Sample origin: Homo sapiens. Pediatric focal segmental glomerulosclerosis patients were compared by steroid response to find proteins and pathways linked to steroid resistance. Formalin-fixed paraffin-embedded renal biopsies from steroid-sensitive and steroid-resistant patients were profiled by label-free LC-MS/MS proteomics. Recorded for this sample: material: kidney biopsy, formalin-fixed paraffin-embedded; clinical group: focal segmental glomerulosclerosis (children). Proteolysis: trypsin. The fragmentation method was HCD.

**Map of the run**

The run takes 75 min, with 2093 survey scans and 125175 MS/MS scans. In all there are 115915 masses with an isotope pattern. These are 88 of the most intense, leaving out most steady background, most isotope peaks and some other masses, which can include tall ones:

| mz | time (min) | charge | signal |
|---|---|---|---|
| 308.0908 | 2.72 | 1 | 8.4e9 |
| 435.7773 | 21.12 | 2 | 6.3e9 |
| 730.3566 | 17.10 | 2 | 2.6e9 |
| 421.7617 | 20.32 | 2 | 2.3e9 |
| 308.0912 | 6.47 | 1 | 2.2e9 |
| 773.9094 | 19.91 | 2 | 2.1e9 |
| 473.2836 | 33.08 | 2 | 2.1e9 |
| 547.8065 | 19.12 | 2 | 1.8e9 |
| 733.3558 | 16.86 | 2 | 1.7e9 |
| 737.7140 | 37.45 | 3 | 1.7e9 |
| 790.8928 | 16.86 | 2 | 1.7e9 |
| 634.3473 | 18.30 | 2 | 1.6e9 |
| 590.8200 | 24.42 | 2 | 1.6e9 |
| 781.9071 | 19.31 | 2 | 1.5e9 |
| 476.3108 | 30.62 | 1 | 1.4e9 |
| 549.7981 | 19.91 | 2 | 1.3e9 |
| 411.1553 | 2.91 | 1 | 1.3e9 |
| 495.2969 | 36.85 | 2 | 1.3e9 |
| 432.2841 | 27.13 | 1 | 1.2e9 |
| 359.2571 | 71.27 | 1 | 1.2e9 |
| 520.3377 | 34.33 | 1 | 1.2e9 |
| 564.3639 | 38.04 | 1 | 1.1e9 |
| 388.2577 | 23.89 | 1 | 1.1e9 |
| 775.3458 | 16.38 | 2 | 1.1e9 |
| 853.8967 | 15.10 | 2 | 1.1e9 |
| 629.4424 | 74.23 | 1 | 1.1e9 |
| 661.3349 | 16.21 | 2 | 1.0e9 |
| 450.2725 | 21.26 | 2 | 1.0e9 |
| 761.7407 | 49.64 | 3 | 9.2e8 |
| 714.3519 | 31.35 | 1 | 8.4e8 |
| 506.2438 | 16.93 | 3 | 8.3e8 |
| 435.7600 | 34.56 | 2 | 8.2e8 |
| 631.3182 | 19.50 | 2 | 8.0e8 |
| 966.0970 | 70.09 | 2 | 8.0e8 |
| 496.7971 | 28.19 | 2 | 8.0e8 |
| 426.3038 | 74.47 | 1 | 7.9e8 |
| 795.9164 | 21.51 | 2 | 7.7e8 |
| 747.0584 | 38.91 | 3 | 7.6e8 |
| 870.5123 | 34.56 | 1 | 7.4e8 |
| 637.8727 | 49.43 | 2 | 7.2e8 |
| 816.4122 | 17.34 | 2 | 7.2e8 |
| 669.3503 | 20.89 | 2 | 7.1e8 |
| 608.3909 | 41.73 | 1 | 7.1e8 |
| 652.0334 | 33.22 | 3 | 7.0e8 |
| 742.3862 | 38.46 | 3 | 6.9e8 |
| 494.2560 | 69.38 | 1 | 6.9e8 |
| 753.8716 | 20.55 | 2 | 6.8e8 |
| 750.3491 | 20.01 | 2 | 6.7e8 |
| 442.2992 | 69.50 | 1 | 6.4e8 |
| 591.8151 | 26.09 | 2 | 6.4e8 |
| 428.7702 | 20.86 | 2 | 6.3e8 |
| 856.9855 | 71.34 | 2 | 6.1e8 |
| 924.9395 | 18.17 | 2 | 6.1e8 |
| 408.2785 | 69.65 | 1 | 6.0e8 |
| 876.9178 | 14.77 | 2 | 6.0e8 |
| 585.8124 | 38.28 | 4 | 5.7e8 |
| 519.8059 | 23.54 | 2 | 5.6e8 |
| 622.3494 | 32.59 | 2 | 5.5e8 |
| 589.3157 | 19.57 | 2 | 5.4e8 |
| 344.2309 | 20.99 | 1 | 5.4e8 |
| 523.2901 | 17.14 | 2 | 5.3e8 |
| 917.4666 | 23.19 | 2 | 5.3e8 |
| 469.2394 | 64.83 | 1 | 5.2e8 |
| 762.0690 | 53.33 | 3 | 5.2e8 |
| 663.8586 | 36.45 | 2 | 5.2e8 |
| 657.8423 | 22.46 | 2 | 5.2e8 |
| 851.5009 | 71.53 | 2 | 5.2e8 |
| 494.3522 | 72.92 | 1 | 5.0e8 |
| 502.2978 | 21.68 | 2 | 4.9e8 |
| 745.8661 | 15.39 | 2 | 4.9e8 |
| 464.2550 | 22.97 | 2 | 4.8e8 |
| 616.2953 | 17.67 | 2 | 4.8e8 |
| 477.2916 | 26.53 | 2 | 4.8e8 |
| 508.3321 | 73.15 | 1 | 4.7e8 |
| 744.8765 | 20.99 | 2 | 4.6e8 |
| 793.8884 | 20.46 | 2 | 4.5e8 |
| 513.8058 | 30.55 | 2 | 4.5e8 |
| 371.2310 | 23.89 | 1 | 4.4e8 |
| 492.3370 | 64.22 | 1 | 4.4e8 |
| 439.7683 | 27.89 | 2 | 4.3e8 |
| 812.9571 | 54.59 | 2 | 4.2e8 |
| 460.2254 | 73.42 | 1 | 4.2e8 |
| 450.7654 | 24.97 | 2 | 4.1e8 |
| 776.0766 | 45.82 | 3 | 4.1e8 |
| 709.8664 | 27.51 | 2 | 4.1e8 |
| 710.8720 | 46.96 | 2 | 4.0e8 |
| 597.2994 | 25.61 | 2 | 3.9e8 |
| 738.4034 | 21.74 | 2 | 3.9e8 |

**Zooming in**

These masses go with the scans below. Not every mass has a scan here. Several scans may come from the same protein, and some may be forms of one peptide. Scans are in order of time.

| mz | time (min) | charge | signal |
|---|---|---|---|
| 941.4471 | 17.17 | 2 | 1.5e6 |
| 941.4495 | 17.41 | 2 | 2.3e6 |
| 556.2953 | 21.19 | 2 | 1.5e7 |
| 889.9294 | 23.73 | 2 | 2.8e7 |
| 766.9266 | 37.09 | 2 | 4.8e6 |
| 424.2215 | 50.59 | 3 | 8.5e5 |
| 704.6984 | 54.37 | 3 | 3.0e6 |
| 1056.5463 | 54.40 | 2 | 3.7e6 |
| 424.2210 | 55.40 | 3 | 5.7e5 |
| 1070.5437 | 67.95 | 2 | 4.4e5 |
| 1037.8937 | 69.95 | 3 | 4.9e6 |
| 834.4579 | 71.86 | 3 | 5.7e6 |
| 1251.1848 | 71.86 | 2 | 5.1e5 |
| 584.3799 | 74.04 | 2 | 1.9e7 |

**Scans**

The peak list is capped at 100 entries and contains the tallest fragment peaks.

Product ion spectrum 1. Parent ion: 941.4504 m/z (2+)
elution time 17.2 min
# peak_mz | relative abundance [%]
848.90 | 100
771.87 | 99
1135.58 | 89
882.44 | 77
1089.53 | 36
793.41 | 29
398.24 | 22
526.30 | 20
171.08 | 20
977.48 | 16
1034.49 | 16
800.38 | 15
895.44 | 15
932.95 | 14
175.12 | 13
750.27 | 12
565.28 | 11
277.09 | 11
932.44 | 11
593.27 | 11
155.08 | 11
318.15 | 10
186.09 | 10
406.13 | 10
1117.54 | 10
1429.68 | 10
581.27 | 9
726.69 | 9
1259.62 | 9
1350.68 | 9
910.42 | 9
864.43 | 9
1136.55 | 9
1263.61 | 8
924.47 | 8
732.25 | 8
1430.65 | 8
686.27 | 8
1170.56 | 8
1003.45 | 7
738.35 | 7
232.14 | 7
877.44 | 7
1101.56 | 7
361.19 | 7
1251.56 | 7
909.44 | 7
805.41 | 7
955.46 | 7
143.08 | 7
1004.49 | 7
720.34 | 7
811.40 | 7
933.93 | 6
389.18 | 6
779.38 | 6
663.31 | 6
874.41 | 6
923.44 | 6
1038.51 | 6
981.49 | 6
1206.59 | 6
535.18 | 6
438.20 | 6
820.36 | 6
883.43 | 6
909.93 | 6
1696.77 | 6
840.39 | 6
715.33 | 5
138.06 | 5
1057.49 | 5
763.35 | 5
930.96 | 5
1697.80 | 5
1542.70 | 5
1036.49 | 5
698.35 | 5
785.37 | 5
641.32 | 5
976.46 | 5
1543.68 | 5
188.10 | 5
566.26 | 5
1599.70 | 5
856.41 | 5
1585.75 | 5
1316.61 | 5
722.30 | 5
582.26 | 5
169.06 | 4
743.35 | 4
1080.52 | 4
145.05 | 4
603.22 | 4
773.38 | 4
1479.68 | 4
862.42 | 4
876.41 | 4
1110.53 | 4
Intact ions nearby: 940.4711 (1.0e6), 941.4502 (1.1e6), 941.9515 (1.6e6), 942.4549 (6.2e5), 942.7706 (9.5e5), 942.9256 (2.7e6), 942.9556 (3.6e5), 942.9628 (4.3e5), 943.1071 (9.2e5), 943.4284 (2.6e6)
Fragment assignments:
  175.12 y1
  232.14 y2
  361.19 y3
  581.27 y5
  864.43 y8
  977.48 y9
  1034.49 y10
  1259.62 y12
  1316.61 y13
  1429.68 y14
  715.33 y14^2
  1542.70 y15
  771.87 y15^2
  800.38 y16^2
  1696.77 y17
  848.90 y17^2
  186.09 b2
  566.26 b6
  720.34 b8
  763.35 y15-NH3^2
  840.39 y17-NH3^2
  169.06 b2-NH3
  932.44 p-H2O^2
  932.95 p-NH3^2
  438.20 int PGP(ox)P(ox)G
Shortlist:
1) GQPGP(ox)P(ox)GPQGP(ox)P(ox)GIGYEGR | 70%
Source protein: Collagen alpha-1(XVIII) chain (COL18A1, P39060), if the peptide is right

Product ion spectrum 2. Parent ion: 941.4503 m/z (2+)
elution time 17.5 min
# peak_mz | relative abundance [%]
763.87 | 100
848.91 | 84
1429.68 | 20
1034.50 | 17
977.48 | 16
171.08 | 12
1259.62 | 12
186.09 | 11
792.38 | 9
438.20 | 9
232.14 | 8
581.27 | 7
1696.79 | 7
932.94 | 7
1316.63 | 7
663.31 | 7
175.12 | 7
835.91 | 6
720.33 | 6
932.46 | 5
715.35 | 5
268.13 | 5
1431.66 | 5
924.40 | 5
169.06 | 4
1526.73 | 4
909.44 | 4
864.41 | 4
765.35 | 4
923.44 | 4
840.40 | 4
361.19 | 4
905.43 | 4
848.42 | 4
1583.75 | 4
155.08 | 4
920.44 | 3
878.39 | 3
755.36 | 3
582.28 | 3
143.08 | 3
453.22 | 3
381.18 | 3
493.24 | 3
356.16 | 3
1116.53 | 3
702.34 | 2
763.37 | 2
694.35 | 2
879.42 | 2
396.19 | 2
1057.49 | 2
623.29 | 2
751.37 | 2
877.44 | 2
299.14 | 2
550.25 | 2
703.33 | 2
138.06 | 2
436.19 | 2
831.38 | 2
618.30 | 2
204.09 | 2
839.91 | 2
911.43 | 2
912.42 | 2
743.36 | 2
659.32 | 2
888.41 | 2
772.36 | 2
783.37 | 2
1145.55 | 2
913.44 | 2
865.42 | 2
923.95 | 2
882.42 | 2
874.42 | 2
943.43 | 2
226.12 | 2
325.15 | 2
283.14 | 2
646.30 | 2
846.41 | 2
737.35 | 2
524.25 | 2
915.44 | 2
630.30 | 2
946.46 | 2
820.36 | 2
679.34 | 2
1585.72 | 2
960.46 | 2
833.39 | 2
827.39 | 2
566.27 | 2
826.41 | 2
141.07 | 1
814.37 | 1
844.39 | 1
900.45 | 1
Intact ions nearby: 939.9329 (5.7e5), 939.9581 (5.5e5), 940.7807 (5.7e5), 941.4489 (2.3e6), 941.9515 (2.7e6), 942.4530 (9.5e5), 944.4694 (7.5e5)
Fragment assignments:
  175.12 y1
  232.14 y2
  361.19 y3
  524.25 y4
  581.27 y5
  694.35 y6
  751.37 y7
  864.41 y8
  977.48 y9
  1034.50 y10
  1259.62 y12
  630.30 y12^2
  1316.63 y13
  1429.68 y14
  715.35 y14^2
  1526.73 y15
  763.87 y15^2
  1583.75 y16
  792.38 y16^2
  1696.79 y17
  848.91 y17^2
  186.09 b2
  299.14 b3
  356.16 b4
  453.22 b5
  623.29 b7
  720.33 b8
  905.43 b10
  846.41 y8-H2O
  960.46 y9-NH3
  1145.55 y11-NH3
  755.36 y15-NH3^2
  783.37 y16-H2O^2
  839.91 y17-H2O^2
  840.40 y17-NH3^2
  169.06 b2-NH3
  436.19 b5-NH3
  831.38 b9-NH3
  932.46 p-H2O^2
  932.94 p-NH3^2
  143.08 int P(ox)G-CO
  155.08 int GP
  171.08 int P(ox)G
  226.12 int PQ
  268.13 int P(ox)GP
  283.14 int GPQ
  325.15 int GPP(ox)G
  381.18 int P(ox)GPP(ox)
  396.19 int QP(ox)GP
  438.20 int P(ox)GPP(ox)G
  493.24 int PP(ox)GPQ
Shortlist:
1) GQP(ox)GPP(ox)GPQGP(ox)P(ox)GIGYEGR | 75%
Source protein: Collagen alpha-1(XVIII) chain (COL18A1, P39060), if the peptide is right

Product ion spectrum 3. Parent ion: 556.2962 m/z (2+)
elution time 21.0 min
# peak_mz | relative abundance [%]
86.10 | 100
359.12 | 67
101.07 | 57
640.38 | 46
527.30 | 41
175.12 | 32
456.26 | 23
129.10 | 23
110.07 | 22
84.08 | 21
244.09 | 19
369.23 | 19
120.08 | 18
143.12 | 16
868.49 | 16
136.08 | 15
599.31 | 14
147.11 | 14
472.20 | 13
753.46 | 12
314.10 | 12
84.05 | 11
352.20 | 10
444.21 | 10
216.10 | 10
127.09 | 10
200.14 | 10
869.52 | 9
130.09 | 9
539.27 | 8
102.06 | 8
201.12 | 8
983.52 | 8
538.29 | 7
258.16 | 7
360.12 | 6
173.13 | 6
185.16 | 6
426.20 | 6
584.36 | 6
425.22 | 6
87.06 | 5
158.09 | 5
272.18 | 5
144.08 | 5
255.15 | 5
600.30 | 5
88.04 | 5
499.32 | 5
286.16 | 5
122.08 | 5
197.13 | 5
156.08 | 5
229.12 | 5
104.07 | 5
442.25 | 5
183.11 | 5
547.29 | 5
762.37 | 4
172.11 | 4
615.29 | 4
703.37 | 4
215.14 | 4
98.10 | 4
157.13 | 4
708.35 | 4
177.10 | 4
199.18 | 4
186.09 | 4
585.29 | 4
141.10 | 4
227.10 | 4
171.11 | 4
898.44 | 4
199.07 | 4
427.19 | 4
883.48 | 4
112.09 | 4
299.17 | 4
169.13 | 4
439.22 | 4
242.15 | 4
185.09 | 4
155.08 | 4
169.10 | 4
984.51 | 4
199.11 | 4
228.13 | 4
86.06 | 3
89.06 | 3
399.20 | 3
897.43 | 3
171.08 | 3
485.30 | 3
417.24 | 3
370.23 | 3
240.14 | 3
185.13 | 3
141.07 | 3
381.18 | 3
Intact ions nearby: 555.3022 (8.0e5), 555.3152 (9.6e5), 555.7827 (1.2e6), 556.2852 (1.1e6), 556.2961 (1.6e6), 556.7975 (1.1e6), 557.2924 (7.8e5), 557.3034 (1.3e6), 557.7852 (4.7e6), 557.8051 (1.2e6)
Fragment assignments:
  175.12 y1
  272.18 y2
  369.23 y3
  456.26 y4
  527.30 y5
  640.38 y6
  753.46 y7
  868.49 y8
  983.52 y9
  244.09 b2
  359.12 b3
  472.20 b4
  585.29 b5
  158.09 y1-NH3
  255.15 y2-NH3
  352.20 y3-NH3
  439.22 y4-NH3
  101.07 a1
  216.10 a2
  444.21 a4
  547.29 p-H2O^2
  157.13 int LA-CO
  185.09 int SP
  185.13 int LA
  201.12 int DI-CO
  229.12 int DI
  86.10 L/I immonium
  88.04 D immonium
  112.09 R-NH3 immonium
Shortlist:
1) (cam)-ADDILASPPR | 90%
Source protein: Collagen alpha-1(XVIII) chain (COL18A1, P39060)

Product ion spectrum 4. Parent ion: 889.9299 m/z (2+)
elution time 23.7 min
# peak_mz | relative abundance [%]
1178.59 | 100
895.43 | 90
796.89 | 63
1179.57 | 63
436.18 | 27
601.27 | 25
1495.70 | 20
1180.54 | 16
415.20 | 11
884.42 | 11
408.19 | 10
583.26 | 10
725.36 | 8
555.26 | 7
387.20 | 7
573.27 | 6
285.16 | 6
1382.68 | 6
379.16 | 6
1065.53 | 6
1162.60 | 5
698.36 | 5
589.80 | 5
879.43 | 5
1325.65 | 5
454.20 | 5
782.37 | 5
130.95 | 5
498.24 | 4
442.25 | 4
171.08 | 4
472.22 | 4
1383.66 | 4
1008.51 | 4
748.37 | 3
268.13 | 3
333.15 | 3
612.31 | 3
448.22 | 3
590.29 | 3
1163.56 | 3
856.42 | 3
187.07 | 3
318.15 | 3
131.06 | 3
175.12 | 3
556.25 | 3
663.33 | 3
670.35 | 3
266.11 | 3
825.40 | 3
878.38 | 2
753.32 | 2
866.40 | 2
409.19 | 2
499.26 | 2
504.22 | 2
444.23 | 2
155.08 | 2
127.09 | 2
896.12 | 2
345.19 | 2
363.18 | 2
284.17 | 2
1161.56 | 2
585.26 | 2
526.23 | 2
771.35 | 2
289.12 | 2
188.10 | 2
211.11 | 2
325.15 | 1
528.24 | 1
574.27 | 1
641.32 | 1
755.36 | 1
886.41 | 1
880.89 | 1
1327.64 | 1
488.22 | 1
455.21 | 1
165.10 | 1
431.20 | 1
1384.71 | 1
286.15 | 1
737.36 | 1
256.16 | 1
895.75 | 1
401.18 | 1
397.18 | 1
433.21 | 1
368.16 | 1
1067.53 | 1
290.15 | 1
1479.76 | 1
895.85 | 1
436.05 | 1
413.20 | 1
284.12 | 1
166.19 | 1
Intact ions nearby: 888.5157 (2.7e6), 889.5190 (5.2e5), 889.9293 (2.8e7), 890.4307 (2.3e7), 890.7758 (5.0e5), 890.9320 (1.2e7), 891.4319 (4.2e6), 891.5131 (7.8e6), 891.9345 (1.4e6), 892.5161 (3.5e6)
Fragment assignments:
  175.12 y1
  345.19 y3
  442.25 y4
  499.26 y5
  612.31 y6
  725.36 y7
  782.37 y8
  895.43 y9
  448.22 y9^2
  1008.51 y10
  1065.53 y11
  1178.59 y12
  589.80 y12^2
  1325.65 y13
  663.33 y13^2
  1382.68 y14
  1495.70 y15
  748.37 y15^2
  796.89 y16^2
  825.40 y17^2
  187.07 b2
  454.20 b5
  601.27 b6
  884.42 b9
  878.38 y9-NH3
  1161.56 y12-NH3
  266.11 b3-H2O
  379.16 b4-H2O
  436.18 b5-H2O
  583.26 b6-H2O
  753.32 b8-H2O
  866.40 b9-H2O
  573.27 a6
  856.42 a9
  127.09 int GP-CO
  155.08 int GP
  171.08 int P(ox)G
  211.11 int PP(ox)
  268.13 int GPP(ox)
  318.15 int P(ox)GF
  325.15 int GPP(ox)G
  415.20 int PP(ox)GF
  528.24 int PP(ox)GFP(ox)
  585.26 int PP(ox)GFP(ox)G
Shortlist:
1) EGPP(ox)GFP(ox)GLP(ox)GP(ox)P(ox)GPP(ox)GR | 75%
Source protein: Collagen alpha-1(XVIII) chain (COL18A1, P39060), if the peptide is right

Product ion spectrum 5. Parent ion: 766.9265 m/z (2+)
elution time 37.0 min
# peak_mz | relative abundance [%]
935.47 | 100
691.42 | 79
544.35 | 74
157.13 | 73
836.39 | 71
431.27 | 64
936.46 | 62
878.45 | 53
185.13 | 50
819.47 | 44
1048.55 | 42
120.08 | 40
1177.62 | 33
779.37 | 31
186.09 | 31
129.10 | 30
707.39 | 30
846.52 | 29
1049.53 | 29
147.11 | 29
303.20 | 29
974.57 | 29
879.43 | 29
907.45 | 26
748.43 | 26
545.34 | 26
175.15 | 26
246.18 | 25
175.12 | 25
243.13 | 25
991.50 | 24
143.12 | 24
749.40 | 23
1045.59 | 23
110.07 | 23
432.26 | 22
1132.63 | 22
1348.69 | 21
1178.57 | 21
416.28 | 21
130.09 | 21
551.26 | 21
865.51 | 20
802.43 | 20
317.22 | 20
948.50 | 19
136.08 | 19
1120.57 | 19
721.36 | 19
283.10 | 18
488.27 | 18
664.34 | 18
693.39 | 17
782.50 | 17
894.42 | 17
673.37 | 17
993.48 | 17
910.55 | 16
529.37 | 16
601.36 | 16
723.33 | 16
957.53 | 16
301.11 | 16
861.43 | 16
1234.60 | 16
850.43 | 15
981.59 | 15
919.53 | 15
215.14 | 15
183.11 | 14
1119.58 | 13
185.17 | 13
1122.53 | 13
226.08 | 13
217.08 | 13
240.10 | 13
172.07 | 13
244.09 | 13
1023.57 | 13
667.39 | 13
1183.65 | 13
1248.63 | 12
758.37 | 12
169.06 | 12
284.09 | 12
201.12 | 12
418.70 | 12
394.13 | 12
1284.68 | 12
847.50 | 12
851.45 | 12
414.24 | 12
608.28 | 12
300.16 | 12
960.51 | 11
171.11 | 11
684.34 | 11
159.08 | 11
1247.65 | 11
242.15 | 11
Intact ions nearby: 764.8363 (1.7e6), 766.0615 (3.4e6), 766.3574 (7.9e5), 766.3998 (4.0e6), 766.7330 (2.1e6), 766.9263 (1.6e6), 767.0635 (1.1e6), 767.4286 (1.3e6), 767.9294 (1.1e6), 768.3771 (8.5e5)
Fragment assignments:
  147.11 y1
  246.18 y2
  303.20 y3
  416.28 y4
  529.37 y5
  846.52 y8
  974.57 y9
  1045.59 y10
  1132.63 y11
  1247.65 y12
  1348.69 y13
  185.13 b2
  758.37 b8
  129.10 y1-H2O
  130.09 y1-NH3
  957.53 y9-NH3
  157.13 a2
Shortlist:
1) AITDSAQAM(ox)VLLGVK | 99%
Source protein: Collagen alpha-1(XVIII) chain (COL18A1, P39060)

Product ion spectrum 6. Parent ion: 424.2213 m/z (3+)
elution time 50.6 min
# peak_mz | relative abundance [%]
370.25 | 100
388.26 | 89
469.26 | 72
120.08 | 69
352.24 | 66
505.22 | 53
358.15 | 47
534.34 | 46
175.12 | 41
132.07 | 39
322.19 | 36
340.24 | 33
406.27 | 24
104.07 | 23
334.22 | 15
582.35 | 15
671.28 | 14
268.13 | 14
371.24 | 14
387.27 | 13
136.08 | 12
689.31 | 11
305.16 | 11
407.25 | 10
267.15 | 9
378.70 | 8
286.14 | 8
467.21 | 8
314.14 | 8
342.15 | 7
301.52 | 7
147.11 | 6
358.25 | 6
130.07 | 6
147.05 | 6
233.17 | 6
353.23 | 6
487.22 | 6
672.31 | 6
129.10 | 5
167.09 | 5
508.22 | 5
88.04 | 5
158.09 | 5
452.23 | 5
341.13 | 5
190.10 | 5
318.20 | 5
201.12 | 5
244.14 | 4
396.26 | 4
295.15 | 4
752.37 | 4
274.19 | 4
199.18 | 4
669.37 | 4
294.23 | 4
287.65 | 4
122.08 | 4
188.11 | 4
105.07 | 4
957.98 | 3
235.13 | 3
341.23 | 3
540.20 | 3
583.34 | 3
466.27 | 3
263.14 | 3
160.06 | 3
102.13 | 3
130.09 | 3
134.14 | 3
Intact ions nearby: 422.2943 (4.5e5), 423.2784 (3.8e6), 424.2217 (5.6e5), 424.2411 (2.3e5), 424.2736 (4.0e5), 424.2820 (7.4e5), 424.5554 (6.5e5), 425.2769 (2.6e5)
Fragment assignments:
  175.12 y1
  322.19 y2
  469.26 y3
  235.13 y3^2
  582.35 y4
  669.37 y5
  358.15 b2
  505.22 b3
  689.31 b5
  158.09 y1-NH3
  305.16 y2-NH3
  452.23 y3-NH3
  487.22 b3-H2O
  120.08 F immonium
  136.08 Y immonium
Shortlist:
1) YH(cam)FPSLFFR | 60%
2) (cam)-YHFPSLFFR | 15%
The fragments leave the site open.
Source protein: Collagen alpha-1(XVIII) chain (COL18A1, P39060), if the peptide is right

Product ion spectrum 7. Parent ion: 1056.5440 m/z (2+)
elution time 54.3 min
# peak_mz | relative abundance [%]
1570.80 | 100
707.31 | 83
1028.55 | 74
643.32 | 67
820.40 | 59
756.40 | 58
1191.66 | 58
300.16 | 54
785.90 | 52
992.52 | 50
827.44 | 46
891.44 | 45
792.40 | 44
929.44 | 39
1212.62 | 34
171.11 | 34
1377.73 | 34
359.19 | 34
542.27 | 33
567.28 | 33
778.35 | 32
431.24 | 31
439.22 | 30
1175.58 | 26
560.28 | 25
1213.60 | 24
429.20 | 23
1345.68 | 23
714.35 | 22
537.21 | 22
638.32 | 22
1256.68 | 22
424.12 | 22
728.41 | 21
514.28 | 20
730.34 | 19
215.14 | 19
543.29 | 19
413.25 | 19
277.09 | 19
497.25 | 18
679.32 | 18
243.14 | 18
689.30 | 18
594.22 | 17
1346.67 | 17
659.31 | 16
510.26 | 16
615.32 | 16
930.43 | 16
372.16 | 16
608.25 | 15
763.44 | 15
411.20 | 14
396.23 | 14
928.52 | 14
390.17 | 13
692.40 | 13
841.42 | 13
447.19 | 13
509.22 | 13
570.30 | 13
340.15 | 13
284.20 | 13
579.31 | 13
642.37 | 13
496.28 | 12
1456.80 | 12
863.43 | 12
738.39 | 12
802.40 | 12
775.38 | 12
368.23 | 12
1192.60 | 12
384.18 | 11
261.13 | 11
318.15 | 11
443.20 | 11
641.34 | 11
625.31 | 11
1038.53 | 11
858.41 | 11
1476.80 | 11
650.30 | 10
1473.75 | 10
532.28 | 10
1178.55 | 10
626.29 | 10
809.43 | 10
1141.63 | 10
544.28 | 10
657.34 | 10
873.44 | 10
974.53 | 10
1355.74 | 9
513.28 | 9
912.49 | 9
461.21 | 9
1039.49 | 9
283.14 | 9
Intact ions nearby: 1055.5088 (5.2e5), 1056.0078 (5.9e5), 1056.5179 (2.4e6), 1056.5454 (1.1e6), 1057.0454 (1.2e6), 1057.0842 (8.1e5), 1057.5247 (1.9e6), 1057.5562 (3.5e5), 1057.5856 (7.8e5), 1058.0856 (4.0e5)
Fragment assignments:
  359.19 y3
  659.31 y7
  730.34 y8
  858.41 y9
  929.44 y10
  1175.58 y12
  1345.68 y14
  1473.75 y16
  1570.80 y17
  785.90 y17^2
  171.11 b2
  300.16 b3
  413.25 b4
  841.42 y18-H2O^2
  283.14 int PGAG
  396.23 int PGAGL
Shortlist:
1) GLELEPGAGLFVAQAGGADPDK | 99%
Source protein: Collagen alpha-1(XVIII) chain (COL18A1, P39060)

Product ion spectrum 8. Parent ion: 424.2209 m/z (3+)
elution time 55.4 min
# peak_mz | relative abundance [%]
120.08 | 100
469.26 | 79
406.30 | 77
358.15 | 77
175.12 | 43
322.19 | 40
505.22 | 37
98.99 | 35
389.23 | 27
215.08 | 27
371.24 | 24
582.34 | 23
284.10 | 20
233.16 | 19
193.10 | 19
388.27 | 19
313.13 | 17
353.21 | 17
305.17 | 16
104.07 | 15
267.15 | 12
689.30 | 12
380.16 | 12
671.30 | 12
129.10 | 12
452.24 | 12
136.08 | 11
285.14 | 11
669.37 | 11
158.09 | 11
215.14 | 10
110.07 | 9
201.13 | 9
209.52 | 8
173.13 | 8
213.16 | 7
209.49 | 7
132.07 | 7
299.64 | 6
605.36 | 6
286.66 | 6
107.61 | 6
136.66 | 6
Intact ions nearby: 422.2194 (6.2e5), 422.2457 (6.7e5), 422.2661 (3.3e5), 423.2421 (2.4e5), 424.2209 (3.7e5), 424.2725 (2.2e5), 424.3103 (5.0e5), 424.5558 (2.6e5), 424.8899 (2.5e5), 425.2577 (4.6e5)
Fragment assignments:
  175.12 y1
  322.19 y2
  469.26 y3
  582.34 y4
  669.37 y5
  358.15 b2
  505.22 b3
  689.30 b5
  158.09 y1-NH3
  305.17 y2-NH3
  452.24 y3-NH3
  671.30 b5-H2O
  193.10 a1
  285.14 int HF
  110.07 H immonium
  120.08 F immonium
  136.08 Y immonium
Shortlist:
1) (cam)-YHFPSLFFR | 50%
2) YH(cam)FPSLFFR | 20%
The fragments leave the site open.
Source protein: Collagen alpha-1(XVIII) chain (COL18A1, P39060), if the peptide is right

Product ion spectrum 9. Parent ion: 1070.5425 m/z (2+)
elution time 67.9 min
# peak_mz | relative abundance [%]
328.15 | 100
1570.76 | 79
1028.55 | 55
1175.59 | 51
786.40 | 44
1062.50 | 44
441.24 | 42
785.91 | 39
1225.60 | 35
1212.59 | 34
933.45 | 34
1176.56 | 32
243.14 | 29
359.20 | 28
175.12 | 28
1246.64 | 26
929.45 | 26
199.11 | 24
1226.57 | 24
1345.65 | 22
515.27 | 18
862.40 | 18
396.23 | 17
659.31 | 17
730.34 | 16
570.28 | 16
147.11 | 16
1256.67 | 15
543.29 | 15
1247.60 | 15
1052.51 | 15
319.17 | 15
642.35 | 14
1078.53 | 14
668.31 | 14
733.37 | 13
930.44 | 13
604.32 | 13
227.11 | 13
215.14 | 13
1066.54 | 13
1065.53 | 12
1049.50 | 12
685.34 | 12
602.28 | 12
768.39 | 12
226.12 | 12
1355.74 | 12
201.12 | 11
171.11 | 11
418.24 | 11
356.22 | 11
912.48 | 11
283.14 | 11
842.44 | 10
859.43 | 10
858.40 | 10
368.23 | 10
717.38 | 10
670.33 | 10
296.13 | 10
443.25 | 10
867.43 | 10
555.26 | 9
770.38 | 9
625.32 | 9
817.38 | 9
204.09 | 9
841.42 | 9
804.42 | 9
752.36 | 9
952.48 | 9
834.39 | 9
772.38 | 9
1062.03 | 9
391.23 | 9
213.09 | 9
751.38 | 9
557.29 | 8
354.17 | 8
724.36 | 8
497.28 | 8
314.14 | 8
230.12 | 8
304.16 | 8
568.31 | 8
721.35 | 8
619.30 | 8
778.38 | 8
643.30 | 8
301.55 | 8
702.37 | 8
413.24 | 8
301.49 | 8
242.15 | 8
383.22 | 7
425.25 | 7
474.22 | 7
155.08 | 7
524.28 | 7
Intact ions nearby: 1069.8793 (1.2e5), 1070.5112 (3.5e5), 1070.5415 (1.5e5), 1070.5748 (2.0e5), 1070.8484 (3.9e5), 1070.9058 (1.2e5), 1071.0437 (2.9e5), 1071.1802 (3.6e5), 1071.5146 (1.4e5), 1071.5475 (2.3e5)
Compared with scan 7, the neutral mass is about 28.00 Da heavier. Shared peaks include that scan's y7, y8, y9, y10, y12, y14, y17 and y17^2. Moved by the same mass: scan 7's b2 to 199.11, b3 to 328.15, b4 to 441.24.
Fragment assignments:
  147.11 y1
  359.20 y3
  474.22 y4
  602.28 y6
  659.31 y7
  730.34 y8
  858.40 y9
  929.45 y10
  1175.59 y12
  1345.65 y14
  1570.76 y17
  785.91 y17^2
  199.11 b2
  328.15 b3
  441.24 b4
  570.28 b5
  724.36 b7
  841.42 y18-H2O^2
  834.39 b9-H2O
  171.11 a2
  413.24 a4
  1062.03 p-NH3^2
  226.12 int PGA
  242.15 int AGL
  283.14 int PGAG
  356.22 int LEL
  396.23 int PGAGL
Shortlist:
1) (fo)-GLELEPGAGLFVAQAGGADPDK | 90%
Source protein: Collagen alpha-1(XVIII) chain (COL18A1, P39060)

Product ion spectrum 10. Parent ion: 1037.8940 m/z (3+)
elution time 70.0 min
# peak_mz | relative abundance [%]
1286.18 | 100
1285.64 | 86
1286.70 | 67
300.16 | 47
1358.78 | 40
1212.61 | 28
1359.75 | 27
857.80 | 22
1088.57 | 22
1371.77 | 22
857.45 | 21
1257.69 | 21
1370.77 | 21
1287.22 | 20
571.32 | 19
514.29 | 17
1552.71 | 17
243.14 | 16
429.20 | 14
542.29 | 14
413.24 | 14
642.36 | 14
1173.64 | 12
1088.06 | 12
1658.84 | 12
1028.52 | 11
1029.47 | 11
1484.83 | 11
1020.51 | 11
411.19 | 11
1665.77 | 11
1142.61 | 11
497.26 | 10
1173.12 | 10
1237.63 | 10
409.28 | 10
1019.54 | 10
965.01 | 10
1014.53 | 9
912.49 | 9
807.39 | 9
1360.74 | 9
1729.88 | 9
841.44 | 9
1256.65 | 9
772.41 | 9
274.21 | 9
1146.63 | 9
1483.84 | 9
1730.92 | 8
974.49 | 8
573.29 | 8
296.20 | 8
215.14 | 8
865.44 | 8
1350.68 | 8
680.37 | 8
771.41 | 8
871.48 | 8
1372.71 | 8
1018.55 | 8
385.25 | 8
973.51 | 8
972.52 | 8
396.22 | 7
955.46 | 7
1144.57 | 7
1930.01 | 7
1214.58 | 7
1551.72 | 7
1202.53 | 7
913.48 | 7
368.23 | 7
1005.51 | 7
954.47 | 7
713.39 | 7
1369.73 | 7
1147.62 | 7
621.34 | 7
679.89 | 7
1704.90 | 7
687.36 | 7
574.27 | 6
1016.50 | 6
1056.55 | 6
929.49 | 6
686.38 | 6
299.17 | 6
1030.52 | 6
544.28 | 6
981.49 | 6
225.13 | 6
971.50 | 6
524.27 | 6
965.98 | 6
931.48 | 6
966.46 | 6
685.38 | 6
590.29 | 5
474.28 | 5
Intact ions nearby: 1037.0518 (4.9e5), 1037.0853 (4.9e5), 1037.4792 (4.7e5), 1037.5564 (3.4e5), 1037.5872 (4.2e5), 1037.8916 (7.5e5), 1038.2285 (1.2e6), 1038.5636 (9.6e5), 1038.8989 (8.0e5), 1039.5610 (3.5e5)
Fragment assignments:
  274.21 y2
  1358.78 y12
  679.89 y12^2
  929.49 y18^2
  965.01 y19^2
  1014.53 y20^2
  1088.06 y21^2
  1173.12 y23^2
  300.16 b3
  413.24 b4
  542.29 b5
  385.25 y3-H2O
  524.27 b5-H2O
  514.29 a5
  1088.57 y21^2 M+1
Shortlist:
1) GLELEPGAGLFVAQAGGADPDKFQGVIAELK(me) | 25%
2) GLELEPGAGLFVAQAGGADPDKFQGVIAE(me)LK | 5%
3) GLELEPGAGLFVAQAGGADPDK(me)FQGVIAELK | 5%
The fragments leave the site open.
Source protein: Collagen alpha-1(XVIII) chain (COL18A1, P39060), if the peptide is right

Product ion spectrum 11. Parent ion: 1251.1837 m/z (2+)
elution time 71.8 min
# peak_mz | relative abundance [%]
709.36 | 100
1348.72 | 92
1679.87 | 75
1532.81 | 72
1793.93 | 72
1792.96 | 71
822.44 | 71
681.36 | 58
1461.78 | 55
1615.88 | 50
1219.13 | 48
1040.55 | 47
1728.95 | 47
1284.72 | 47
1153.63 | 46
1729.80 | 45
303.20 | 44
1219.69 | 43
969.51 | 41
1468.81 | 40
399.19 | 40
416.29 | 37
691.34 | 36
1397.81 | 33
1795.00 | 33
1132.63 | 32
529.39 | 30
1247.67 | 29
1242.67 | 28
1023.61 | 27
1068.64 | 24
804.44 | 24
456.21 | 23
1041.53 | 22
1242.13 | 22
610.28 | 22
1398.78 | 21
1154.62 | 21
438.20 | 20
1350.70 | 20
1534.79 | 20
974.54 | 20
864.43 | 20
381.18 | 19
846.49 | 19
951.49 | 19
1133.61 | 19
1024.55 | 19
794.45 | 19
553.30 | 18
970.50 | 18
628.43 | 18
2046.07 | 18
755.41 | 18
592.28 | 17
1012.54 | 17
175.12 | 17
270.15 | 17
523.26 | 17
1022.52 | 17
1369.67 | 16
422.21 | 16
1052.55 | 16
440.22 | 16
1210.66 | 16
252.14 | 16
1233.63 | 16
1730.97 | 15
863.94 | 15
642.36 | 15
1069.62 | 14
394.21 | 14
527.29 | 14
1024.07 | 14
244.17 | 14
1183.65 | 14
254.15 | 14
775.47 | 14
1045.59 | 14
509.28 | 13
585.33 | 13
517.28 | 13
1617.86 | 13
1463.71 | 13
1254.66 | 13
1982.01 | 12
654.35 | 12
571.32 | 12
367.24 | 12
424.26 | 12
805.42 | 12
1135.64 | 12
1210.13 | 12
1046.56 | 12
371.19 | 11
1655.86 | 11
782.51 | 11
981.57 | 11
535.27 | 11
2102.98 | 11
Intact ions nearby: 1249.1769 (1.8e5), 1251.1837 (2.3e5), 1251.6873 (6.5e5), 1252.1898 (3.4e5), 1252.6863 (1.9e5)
Relative to scan 5, this peptide measures about 968.51 Da heavier. Recurring here: scan 5's y3, y4, y10, y11 and y12. Shifted by that mass: scan 5's b2 to 1153.63 (b12 here).
Fragment assignments:
  303.20 y3
  416.29 y4
  628.43 y6
  775.47 y7
  1045.59 y10
  1132.63 y11
  1247.67 y12
  1348.72 y13
  1461.78 y14
  1532.81 y15
  1792.96 y17
  270.15 b3
  399.19 b4
  456.21 b5
  610.28 b7
  709.36 b8
  822.44 b9
  969.51 b10
  1040.55 b11
  1153.63 b12
  1254.66 b13
  1655.86 b17
  782.51 y8-CH4SO
  1068.64 y11-CH4SO
  1284.72 y13-CH4SO
  1397.81 y14-CH4SO
  252.14 b3-H2O
  381.18 b4-H2O
  438.20 b5-H2O
  592.28 b7-H2O
  691.34 b8-H2O
  804.44 b9-H2O
  951.49 b10-H2O
  1022.52 b11-H2O
  1135.64 b12-H2O
  371.19 a4
  681.36 a8
  794.45 a9
  1012.54 a11
  1242.67 p-NH3^2
  367.24 int PGVL
Shortlist:
1) PATEGPGVLFAITDSAQAM(ox)VLLGVK | 99%
Source protein: Collagen alpha-1(XVIII) chain (COL18A1, P39060)

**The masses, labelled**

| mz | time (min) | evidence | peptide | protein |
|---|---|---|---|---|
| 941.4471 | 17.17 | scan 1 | GQPGP(ox)P(ox)GPQGP(ox)P(ox)GIGYEGR (uncertain) | COL18A1, if the peptide is right |
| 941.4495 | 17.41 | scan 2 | GQP(ox)GPP(ox)GPQGP(ox)P(ox)GIGYEGR (uncertain) | COL18A1, if the peptide is right |
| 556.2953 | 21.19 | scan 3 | (cam)-ADDILASPPR | COL18A1 |
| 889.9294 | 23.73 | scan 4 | EGPP(ox)GFP(ox)GLP(ox)GP(ox)P(ox)GPP(ox)GR (uncertain) | COL18A1, if the peptide is right |
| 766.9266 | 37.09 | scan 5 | AITDSAQAM(ox)VLLGVK | COL18A1 |
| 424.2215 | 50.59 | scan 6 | YH(cam)FPSLFFR (uncertain) | COL18A1, if the peptide is right |
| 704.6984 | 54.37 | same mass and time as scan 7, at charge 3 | GLELEPGAGLFVAQAGGADPDK | COL18A1 |
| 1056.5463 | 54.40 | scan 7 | GLELEPGAGLFVAQAGGADPDK | COL18A1 |
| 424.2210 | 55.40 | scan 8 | (cam)-YHFPSLFFR (uncertain) | COL18A1, if the peptide is right |
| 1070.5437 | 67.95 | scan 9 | (fo)-GLELEPGAGLFVAQAGGADPDK | COL18A1 |
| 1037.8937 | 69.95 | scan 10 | GLELEPGAGLFVAQAGGADPDKFQGVIAELK(me) (only a guess) | COL18A1, if the peptide is right |
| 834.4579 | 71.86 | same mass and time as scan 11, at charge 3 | PATEGPGVLFAITDSAQAM(ox)VLLGVK | COL18A1 |
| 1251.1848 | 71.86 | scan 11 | PATEGPGVLFAITDSAQAM(ox)VLLGVK | COL18A1 |
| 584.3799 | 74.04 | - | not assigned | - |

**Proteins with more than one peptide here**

- Scans 3, 5, 7, 9 and 11: 4 peptides of Collagen alpha-1(XVIII) chain (COL18A1, P39060). These scans cover residues 515-539, 609-630 and 1533-1542 of its 1754 residues. Scans 1, 2, 4, 6, 8 and 10 may belong here too.